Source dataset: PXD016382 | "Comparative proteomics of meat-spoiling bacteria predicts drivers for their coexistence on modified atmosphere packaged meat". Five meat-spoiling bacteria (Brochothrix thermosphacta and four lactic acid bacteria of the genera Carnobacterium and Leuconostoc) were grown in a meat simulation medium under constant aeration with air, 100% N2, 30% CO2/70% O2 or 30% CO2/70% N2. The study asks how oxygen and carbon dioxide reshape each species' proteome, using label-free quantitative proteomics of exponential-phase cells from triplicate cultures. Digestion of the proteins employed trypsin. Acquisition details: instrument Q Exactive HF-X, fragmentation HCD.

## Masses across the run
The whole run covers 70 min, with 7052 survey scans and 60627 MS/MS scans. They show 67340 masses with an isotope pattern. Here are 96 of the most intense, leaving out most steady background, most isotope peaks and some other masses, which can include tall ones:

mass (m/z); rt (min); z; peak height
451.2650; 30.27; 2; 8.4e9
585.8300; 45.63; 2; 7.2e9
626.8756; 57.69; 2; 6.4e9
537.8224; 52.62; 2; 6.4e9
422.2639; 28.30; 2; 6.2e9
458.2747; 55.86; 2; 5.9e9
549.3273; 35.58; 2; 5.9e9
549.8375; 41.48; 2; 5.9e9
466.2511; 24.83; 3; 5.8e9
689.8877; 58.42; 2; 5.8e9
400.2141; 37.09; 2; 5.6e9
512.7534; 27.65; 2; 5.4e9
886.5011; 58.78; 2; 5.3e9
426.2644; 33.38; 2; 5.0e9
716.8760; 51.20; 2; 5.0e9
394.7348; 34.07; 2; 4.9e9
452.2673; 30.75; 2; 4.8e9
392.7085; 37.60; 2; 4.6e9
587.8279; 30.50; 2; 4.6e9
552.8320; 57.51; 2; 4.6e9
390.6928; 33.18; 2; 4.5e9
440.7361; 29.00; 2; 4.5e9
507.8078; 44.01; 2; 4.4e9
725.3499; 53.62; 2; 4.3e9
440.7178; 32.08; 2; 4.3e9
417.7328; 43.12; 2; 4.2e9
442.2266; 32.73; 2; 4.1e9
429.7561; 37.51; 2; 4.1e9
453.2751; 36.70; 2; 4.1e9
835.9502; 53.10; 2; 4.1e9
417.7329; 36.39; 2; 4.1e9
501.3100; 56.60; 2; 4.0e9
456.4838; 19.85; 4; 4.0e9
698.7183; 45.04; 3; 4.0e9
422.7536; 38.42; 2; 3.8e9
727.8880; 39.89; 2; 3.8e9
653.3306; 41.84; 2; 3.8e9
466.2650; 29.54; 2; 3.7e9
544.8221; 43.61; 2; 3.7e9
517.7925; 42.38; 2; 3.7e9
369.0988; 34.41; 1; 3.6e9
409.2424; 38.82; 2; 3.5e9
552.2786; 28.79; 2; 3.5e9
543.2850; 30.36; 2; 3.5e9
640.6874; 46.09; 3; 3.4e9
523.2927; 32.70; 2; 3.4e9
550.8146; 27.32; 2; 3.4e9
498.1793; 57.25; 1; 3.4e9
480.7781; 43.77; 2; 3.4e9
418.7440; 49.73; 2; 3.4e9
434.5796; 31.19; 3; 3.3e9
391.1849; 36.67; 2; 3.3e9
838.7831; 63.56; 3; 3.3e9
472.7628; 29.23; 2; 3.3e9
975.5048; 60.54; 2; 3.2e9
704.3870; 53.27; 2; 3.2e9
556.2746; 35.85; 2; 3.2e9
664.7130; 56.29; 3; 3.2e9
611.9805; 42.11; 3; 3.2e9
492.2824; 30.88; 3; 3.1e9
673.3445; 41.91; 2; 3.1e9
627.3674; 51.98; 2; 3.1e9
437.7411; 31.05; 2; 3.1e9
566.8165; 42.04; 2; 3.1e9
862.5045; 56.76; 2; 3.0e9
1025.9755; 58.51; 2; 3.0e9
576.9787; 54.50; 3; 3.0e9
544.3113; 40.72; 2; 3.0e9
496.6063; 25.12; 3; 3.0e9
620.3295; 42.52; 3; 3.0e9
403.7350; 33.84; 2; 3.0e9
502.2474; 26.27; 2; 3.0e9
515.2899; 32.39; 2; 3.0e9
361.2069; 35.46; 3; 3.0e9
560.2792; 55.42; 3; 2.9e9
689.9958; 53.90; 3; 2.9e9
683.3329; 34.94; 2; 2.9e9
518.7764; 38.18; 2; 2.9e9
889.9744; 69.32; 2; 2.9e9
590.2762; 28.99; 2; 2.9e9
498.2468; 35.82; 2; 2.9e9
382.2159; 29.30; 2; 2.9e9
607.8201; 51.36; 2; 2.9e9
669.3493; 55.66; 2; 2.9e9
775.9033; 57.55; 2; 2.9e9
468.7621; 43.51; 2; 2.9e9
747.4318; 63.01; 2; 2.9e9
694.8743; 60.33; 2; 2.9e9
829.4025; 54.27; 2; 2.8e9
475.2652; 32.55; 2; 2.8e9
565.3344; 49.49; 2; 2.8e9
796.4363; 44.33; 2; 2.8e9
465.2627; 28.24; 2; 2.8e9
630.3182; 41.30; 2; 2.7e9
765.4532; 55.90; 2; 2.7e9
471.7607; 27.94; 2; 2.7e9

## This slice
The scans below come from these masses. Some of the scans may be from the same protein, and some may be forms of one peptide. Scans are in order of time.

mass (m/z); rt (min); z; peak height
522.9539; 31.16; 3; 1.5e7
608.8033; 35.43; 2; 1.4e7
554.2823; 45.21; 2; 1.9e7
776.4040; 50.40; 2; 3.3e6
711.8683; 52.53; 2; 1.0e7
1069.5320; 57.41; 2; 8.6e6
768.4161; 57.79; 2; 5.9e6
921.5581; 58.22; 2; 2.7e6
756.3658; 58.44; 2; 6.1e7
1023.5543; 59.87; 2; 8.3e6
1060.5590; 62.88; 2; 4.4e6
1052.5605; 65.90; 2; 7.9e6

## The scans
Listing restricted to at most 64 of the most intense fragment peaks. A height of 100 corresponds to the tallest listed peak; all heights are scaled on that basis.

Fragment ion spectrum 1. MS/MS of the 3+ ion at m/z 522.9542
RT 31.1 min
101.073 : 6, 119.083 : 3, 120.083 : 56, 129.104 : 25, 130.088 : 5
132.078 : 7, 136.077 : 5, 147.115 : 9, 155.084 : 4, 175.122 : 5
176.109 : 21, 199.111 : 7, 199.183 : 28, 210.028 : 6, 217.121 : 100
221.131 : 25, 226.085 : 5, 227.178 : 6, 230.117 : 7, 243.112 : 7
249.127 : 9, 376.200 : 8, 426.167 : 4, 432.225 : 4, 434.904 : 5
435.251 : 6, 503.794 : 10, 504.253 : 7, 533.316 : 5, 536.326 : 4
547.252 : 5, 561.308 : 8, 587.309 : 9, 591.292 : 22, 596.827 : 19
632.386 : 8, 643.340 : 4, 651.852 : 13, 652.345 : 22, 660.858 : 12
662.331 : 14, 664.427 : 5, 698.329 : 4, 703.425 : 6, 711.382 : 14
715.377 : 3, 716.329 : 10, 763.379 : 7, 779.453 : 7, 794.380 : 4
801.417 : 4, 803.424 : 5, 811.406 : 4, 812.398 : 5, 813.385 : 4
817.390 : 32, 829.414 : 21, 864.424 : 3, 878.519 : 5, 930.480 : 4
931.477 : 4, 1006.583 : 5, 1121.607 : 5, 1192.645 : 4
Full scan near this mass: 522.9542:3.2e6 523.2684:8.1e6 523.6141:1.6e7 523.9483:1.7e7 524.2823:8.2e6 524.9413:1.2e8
Match: KLGAYVATTASQSNR
Assignment confidence: high
Assigned peaks:
101.073 immonium Q
136.077 immonium Y
175.122 y1
376.200 y3
533.316 b5
591.292 y5
632.386 b6
662.331 y6
703.425 b7
763.379 y7
864.424 y8
Likely interfering peptide: FTQADGAVDKFNKK [z=3] - y1 147.115, b2 249.127, y4 536.326, y5 664.427, y6 779.453, y7 878.519, y9 1006.583, y10 1121.607, y11 1192.645

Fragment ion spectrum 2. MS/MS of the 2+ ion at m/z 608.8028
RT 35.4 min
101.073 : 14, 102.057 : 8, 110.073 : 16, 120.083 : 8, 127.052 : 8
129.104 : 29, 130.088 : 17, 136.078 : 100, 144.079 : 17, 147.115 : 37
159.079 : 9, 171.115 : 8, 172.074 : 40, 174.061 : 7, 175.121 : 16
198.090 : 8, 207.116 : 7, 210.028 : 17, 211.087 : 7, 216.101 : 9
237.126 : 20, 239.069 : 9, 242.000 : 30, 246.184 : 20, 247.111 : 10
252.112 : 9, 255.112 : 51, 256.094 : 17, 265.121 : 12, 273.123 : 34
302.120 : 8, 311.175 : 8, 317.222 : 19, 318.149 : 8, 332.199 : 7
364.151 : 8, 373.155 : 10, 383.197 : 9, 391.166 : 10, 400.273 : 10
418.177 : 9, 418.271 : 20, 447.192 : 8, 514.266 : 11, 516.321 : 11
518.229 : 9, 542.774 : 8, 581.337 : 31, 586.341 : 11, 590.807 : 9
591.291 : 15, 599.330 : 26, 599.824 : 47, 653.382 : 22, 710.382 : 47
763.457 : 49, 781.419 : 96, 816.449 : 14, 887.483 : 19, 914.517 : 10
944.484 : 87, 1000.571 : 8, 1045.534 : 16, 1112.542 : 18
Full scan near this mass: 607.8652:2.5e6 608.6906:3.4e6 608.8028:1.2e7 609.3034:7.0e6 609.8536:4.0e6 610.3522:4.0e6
Match: NGTYAEYTAVK
Assignment confidence: very high
Assigned peaks:
102.057 immonium E
129.104 y1-H2O
130.088 y1-NH3
136.078 immonium Y
144.079 a2
147.115 y1
159.079 int GT
171.115 int AV
172.074 b2
237.126 int TY-CO
246.184 y2
247.111 int TY-H2O
255.112 b3-H2O
256.094 b3-NH3
265.121 int TY
273.123 b3
317.222 y3
418.177 b4-H2O
418.271 y4
514.266 y9-H2O(2+)
542.774 y10-H2O(2+)
581.337 y5
710.382 y6
781.419 y7
944.484 y8
1045.534 y9

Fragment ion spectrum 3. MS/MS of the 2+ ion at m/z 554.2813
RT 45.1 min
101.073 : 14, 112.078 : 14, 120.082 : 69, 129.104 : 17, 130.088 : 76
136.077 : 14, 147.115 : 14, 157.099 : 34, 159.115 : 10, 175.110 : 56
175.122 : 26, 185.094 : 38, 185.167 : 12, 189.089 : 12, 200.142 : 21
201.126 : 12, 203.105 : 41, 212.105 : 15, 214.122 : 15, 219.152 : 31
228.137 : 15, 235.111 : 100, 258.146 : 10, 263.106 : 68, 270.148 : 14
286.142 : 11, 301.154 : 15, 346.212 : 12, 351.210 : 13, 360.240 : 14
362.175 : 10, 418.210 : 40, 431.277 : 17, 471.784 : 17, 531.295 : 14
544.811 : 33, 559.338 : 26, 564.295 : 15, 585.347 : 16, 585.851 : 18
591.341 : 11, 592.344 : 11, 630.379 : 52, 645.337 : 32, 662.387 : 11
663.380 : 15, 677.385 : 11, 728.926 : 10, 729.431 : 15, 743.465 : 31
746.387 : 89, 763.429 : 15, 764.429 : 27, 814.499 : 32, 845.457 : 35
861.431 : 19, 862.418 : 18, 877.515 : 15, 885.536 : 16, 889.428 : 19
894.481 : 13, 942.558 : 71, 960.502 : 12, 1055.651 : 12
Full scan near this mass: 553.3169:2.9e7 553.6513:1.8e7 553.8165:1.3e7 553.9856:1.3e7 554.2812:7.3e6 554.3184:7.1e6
Match: DFVTNLGADR
Assignment confidence: very high
Assigned peaks:
120.082 immonium F
175.122 y1
235.111 a2
263.106 b2
362.175 b3
418.210 y4
531.295 y5
645.337 y6
746.387 y7
845.457 y8

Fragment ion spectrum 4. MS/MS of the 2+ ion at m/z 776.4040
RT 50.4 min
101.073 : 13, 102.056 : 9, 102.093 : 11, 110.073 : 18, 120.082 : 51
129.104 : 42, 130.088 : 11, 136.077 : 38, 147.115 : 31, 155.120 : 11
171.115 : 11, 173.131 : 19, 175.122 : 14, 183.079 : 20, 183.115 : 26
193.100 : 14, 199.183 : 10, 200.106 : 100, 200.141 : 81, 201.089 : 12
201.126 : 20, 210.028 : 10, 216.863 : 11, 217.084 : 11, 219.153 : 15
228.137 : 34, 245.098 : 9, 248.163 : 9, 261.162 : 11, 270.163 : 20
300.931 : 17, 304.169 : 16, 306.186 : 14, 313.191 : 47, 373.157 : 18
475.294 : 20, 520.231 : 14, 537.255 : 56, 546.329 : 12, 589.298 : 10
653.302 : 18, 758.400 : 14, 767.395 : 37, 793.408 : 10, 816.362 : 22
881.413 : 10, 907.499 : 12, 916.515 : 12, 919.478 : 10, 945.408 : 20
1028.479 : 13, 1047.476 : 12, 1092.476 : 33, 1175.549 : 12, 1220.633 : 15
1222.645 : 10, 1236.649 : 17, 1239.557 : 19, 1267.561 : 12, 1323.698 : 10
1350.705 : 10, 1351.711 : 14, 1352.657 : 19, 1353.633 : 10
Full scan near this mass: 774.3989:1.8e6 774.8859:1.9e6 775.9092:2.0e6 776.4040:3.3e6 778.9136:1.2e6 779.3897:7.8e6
Match: VTESDIM(ox)TLATGGKI
Assignment confidence: high
Assigned peaks:
102.056 immonium E
173.131 a2
183.115 b2-H2O
201.126 b2
475.294 y5
546.329 y6
767.395 prec-H2O(2+)
907.499 y9
1222.645 y12

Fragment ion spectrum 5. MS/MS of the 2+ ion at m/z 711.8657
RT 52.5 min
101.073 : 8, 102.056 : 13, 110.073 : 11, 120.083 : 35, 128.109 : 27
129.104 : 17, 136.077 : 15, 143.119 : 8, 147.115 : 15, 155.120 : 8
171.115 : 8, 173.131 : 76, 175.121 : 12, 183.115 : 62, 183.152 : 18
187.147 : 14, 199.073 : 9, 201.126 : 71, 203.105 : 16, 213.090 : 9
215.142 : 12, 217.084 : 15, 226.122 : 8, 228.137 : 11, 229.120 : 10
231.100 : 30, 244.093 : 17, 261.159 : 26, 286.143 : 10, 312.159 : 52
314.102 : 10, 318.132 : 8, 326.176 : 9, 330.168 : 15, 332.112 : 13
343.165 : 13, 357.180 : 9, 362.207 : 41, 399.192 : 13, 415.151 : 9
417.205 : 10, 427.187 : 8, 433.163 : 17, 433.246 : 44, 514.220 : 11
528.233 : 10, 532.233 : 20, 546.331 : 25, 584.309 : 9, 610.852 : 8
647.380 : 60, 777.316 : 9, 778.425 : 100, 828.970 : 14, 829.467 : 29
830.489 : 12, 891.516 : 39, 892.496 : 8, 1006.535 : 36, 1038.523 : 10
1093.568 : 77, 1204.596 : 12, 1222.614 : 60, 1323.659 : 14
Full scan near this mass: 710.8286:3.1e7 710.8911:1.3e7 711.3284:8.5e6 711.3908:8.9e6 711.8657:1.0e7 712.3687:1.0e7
Relative to scan 4, this peptide measures about 129.08 Da lighter. Shared peaks include that scan's b2. Shifted by that mass: that scan's y9 to 778.425 (y8 here), y12 to 1093.568 (y11 here).
Match: VTESDIMTLATGGK
Assignment confidence: high
Assigned peaks:
102.056 immonium E
129.104 y1-H2O
147.115 y1
173.131 a2
183.115 b2-H2O
187.147 int TL-CO
199.073 int ES-H2O
201.126 b2
203.105 int TE-CO
213.090 int TE-H2O
215.142 int TL
217.084 int ES
229.120 int DI
231.100 int TE
261.159 y3
312.159 b3-H2O
314.102 int ESD-H2O
318.132 int TES
330.168 b3
332.112 int ESD
362.207 y4
399.192 b4-H2O
417.205 b4
433.163 int TESD
433.246 y5
514.220 b5-H2O
532.233 b5
546.331 y6
647.380 y7
778.425 y8
1006.535 y10
1093.568 y11
1204.596 y12-H2O
1222.614 y12
1323.659 y13

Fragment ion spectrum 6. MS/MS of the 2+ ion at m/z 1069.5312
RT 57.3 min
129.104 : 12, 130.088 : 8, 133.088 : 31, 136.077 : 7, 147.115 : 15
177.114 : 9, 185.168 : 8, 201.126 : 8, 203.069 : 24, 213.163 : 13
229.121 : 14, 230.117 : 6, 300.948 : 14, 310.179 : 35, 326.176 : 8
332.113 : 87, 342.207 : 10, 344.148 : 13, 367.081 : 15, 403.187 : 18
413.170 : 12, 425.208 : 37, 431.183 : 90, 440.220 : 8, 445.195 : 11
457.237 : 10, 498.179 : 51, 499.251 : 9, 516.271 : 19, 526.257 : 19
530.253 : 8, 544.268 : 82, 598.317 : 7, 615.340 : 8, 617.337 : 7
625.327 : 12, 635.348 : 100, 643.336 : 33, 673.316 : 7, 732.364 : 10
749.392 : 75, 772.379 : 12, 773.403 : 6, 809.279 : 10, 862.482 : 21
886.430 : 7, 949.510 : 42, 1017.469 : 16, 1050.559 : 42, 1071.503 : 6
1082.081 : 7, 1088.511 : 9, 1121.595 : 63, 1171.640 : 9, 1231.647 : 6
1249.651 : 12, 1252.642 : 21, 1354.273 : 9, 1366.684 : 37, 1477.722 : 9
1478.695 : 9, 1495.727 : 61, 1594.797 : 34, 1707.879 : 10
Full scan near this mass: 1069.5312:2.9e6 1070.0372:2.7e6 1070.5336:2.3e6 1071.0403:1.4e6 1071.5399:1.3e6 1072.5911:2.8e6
Match: SDEVLVENMATSINPIDYK
Assignment confidence: very high
Assigned peaks:
129.104 y1-H2O
130.088 y1-NH3
136.077 immonium Y
147.115 y1
185.168 int VL-CO
201.126 int SI
203.069 b2
213.163 int VL
229.121 int EV
310.179 y2
326.176 int PID
332.113 b3
342.207 int EVL
344.148 int DEV
403.187 a4
413.170 b4-H2O
425.208 y3
431.183 b4
440.220 int NPID
457.237 int DEVL
516.271 a5
526.257 b5-H2O
544.268 b5
615.340 a6
617.337 y5-H2O
625.327 b6-H2O
635.348 y5
643.336 b6
732.364 y6-NH3
749.392 y6
772.379 b7
862.482 y7
886.430 b8
949.510 y8
1017.469 b9
1050.559 y9
1088.511 b10
1121.595 y10
1252.642 y11
1366.684 y12
1477.722 y13-H2O
1478.695 y13-NH3
1495.727 y13
1594.797 y14
1707.879 y15

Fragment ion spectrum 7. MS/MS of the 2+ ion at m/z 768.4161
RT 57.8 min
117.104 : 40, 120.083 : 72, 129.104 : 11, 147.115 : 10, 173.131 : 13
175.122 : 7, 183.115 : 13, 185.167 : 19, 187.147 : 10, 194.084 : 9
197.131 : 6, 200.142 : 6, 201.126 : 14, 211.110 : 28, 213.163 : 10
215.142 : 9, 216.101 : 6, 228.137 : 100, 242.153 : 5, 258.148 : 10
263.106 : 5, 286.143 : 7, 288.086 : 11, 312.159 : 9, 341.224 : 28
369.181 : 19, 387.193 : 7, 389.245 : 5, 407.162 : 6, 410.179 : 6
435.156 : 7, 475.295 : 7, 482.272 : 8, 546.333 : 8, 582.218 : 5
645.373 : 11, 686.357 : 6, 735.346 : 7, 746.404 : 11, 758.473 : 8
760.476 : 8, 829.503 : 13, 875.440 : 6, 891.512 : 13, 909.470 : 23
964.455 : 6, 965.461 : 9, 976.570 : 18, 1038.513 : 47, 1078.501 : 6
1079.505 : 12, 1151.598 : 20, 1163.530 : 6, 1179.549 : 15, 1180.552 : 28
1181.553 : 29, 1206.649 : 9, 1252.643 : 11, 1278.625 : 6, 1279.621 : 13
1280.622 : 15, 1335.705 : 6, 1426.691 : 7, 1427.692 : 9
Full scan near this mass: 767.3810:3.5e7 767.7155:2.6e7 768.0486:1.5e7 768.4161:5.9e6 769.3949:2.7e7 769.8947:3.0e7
Relative to scan 4, the neutral mass is about 15.98 Da lighter. The peaks in common include that scan's b2, y5 and y6. Moved by the same mass: scan 4's y9 to 891.512, y12 to 1206.649.
Match: VTESDIMTLATGGKI
Assignment confidence: high
Assigned peaks:
173.131 a2
183.115 b2-H2O
201.126 b2
312.159 b3-H2O
475.295 y5
546.333 y6
760.476 y8
891.512 y9
1206.649 y12
1335.705 y13

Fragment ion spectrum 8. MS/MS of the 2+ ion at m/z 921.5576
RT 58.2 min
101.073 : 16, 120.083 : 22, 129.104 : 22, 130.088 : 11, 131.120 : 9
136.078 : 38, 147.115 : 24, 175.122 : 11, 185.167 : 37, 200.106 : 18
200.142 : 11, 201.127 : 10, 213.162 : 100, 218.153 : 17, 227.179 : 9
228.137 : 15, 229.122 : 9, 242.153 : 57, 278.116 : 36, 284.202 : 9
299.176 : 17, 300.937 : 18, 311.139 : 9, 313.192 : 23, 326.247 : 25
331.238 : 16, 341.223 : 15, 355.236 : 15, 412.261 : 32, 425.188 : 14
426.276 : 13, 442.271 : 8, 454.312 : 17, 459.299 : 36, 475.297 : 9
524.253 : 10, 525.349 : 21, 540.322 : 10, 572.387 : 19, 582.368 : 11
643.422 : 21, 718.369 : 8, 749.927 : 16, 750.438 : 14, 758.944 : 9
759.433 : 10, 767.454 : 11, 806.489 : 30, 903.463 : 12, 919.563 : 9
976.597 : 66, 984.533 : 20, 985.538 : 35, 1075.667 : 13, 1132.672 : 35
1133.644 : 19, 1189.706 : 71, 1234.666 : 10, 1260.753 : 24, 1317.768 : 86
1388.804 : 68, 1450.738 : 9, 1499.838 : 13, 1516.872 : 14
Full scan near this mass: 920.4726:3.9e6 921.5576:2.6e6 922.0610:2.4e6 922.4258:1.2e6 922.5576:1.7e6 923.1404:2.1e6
Match: VLIQAGAGGVGIYAIQLAK
Assignment confidence: very high
Assigned peaks:
101.073 immonium Q
129.104 y1-H2O
130.088 y1-NH3
136.078 immonium Y
147.115 y1
185.167 a2
200.106 int QA
200.142 y2-H2O
201.127 y2-NH3
213.162 b2
218.153 y2
227.179 int LI
242.153 int IQ
313.192 int IQA
326.247 b3
331.238 y3
355.236 int LIQ
426.276 int LIQA
442.271 y4-NH3
454.312 b4
459.299 y4
525.349 b5
572.387 y5
582.368 b6
643.422 y6
758.944 y16(2+)
767.454 b9
806.489 y7
919.563 y8
976.597 y9
1075.667 y10
1189.706 y12
1260.753 y13
1317.768 y14
1388.804 y15
1499.838 y16-NH3
1516.872 y16

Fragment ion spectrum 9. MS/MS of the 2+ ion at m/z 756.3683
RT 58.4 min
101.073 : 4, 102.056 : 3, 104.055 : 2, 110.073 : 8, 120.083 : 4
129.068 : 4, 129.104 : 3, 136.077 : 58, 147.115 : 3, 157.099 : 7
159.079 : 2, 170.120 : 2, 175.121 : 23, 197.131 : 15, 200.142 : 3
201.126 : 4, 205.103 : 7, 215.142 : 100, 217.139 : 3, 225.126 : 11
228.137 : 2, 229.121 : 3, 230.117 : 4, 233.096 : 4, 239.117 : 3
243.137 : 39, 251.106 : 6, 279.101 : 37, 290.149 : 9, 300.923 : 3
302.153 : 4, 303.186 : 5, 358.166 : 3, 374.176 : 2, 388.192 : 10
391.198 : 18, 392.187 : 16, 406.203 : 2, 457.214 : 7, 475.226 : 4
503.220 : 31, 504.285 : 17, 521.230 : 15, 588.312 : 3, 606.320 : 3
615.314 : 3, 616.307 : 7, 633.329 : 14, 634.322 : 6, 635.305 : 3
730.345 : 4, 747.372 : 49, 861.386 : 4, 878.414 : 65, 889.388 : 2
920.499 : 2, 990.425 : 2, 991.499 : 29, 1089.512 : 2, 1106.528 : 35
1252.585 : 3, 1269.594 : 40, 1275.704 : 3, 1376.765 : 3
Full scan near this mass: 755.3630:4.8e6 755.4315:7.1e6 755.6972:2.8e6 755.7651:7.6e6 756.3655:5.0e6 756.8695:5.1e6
Match: EIYDLMNELTDR
Assignment confidence: very high
Assigned peaks:
102.056 a1
104.055 immonium M
136.077 immonium Y
175.121 y1
201.126 int DL-CO
215.142 a2
225.126 b2-H2O
229.121 int DL
243.137 b2
251.106 int YD-CO
279.101 int YD
290.149 y2
374.176 y3-NH3
388.192 b3-H2O
391.198 y3
392.187 int IYD
406.203 b3
503.220 b4-H2O
504.285 y4
521.230 b4
606.320 a5
615.314 y5-H2O
616.307 b5-H2O
633.329 y5
634.322 b5
635.305 y10(2+)
730.345 y6-NH3
747.372 y6
861.386 b7-H2O
878.414 y7
991.499 y8
1106.528 y9
1269.594 y10

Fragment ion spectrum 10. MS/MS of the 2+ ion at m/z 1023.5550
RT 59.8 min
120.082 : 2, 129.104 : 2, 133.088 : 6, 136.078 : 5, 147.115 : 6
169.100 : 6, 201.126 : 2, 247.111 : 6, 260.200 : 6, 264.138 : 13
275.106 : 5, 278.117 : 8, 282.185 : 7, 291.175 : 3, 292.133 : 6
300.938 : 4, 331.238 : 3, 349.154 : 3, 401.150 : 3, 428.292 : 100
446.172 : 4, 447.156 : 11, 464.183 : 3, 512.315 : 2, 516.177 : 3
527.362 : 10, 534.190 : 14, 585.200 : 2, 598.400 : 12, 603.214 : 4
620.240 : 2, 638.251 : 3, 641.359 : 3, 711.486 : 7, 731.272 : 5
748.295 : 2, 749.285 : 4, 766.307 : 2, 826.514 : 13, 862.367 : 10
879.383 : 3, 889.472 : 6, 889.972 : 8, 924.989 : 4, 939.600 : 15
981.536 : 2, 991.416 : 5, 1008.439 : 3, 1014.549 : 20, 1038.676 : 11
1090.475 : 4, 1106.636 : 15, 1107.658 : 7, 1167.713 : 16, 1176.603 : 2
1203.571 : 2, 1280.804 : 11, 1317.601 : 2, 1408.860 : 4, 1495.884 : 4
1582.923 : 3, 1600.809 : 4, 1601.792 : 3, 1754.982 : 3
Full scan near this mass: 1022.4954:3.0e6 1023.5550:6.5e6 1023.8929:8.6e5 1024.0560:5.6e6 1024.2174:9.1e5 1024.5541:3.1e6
Match: QYGDSSQLEVIDIAVPAIK
Assignment confidence: very high
Assigned peaks:
129.104 y1-H2O
136.078 immonium Y
147.115 y1
169.100 int PA
260.200 y2
264.138 a2
275.106 b2-NH3
282.185 int PAI
292.133 b2
331.238 y3
349.154 b3
428.292 y4
446.172 b4-H2O
447.156 b4-NH3
464.183 b4
527.362 y5
534.190 b5-NH3
598.400 y6
620.240 b6-H2O
638.251 b6
711.486 y7
748.295 b7-H2O
749.285 b7-NH3
766.307 b7
826.514 y8
862.367 b8-NH3
939.600 y9
991.416 b9-NH3
1008.439 b9
1014.549 prec-H2O(2+)
1038.676 y10
1090.475 b10-NH3
1167.713 y11
1203.571 b11-NH3
1280.804 y12
1408.860 y13
1495.884 y14
1582.923 y15
1600.809 b15-H2O
1601.792 b15-NH3
1754.982 y17

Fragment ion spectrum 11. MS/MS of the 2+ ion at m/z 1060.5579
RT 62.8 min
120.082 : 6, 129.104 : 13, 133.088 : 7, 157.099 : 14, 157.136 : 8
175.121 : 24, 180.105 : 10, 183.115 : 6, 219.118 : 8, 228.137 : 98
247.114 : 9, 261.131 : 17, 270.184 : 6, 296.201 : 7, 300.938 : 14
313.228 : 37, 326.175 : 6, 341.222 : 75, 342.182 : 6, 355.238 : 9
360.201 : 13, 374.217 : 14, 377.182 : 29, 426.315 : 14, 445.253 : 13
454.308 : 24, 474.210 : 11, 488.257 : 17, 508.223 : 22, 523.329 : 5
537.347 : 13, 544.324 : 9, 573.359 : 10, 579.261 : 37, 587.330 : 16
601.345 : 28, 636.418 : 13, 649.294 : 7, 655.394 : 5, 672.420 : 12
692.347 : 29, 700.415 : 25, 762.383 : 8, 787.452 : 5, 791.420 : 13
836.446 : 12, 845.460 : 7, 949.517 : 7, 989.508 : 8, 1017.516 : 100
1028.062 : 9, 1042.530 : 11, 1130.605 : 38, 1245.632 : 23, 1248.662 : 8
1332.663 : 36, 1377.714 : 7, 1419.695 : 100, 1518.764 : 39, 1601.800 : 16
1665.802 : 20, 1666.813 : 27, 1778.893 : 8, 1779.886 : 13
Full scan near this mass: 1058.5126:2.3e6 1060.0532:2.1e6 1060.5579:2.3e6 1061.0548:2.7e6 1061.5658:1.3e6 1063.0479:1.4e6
Match: GVAIIM(ox)VSSDLPEVLAMSDR at M+1
Assignment confidence: very high
Assigned peaks:
129.104 a2
157.099 b2
175.121 y1
219.118 int M(ox)V-CO
228.137 b3
247.114 int M(ox)V
261.131 int IM(ox)
313.228 a4
326.175 int DLP
341.222 b4
360.201 int IM(ox)V
374.217 int IIM(ox)
377.182 y3
426.315 a5
445.253 int AIIM(ox)
454.308 b5
508.223 y4
537.347 b6-CH4SO
579.261 y5
601.345 b6
636.418 b7-CH4SO
672.420 a7
692.347 y6
700.415 b7
787.452 b8
791.420 y7
989.508 b10
1017.516 y9
1028.062 prec-CH4SO(2+)
1130.605 y10
1245.632 y11
1332.663 y12
1419.695 y13
1518.764 y14
1601.800 y15-CH4SO
1665.802 y15
1666.813 y15+i
1778.893 y16
1779.886 y16+i

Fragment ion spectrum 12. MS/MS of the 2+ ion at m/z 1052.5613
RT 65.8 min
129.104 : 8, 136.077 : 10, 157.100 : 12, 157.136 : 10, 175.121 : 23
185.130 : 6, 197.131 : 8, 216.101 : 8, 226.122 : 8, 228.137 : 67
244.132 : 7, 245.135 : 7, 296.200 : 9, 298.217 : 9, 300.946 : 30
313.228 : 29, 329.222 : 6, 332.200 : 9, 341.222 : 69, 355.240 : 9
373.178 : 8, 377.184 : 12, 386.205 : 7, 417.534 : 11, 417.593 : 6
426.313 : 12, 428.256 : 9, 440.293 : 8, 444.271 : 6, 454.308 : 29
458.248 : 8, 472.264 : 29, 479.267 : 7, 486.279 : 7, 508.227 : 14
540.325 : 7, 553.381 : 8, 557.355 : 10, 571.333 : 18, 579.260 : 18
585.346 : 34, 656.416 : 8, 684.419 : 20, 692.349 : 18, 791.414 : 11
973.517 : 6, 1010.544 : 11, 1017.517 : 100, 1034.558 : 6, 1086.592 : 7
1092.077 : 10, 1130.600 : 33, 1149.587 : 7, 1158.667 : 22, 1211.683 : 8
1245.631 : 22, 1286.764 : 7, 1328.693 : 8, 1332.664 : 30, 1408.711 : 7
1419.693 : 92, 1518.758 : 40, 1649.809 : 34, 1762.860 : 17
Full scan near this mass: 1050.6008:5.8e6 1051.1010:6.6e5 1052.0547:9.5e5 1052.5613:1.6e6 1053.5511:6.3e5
Match: GVAIIMVSSDLPEVLAMSDR at M+1
Assignment confidence: very high
Assigned peaks:
129.104 a2
157.100 b2
157.136 int AI-CO
175.121 y1
185.130 int AI
228.137 b3
245.135 int IM
298.217 int AII
313.228 a4
341.222 b4
377.184 y3
426.313 a5
454.308 b5
508.227 y4
557.355 a6
579.260 y5
585.346 b6
684.419 b7
692.349 y6
791.414 y7
973.517 b10
1017.517 y9
1086.592 b11
1130.600 y10
1245.631 y11
1332.664 y12
1419.693 y13
1518.758 y14
1649.809 y15

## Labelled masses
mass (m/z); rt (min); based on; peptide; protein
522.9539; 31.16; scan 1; KLGAYVATTASQSNR; NADP-dependent oxidoreductase (A0ABS7V0Y9)
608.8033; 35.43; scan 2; NGTYAEYTAVK; NADP-dependent oxidoreductase (A0ABS7V0Y9)
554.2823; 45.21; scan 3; DFVTNLGADR; NADP-dependent oxidoreductase (A0ABS7V0Y9)
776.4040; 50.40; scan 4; VTESDIM(ox)TLATGGKI; Sugar ABC transporter ATP-binding protein (A0AB35FYN0)
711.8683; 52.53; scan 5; VTESDIMTLATGGK; Sugar ABC transporter ATP-binding protein (A0AB35FYN0)
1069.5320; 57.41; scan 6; SDEVLVENMATSINPIDYK; NADP-dependent oxidoreductase (A0ABS7V0Y9)
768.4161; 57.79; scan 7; VTESDIMTLATGGKI; Sugar ABC transporter ATP-binding protein (A0AB35FYN0)
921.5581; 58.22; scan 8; VLIQAGAGGVGIYAIQLAK; NADP-dependent oxidoreductase (A0ABS7V0Y9)
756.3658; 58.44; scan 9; EIYDLMNELTDR; Sugar ABC transporter ATP-binding protein (A0AB35FYN0)
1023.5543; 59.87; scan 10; QYGDSSQLEVIDIAVPAIK; NADP-dependent oxidoreductase (A0ABS7V0Y9)
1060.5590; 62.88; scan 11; GVAIIM(ox)VSSDLPEVLAMSDR at M+1; Sugar ABC transporter ATP-binding protein (A0AB35FYN0)
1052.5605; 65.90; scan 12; GVAIIMVSSDLPEVLAMSDR at M+1; Sugar ABC transporter ATP-binding protein (A0AB35FYN0)

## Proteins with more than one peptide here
- Scans 1, 2, 3, 6, 8 and 10: 6 peptides of NADP-dependent oxidoreductase (KIJ07_01170, A0ABS7V0Y9). These scans cover residues 8-45, 99-109 and 150-193 of its 318 residues.
- Scans 4, 5, 7, 9, 11 and 12: 4 peptides of Sugar ABC transporter ATP-binding protein (KII88_04180, A0AB35FYN0). These scans cover residues 431-462 and 481-495 of its 495 residues.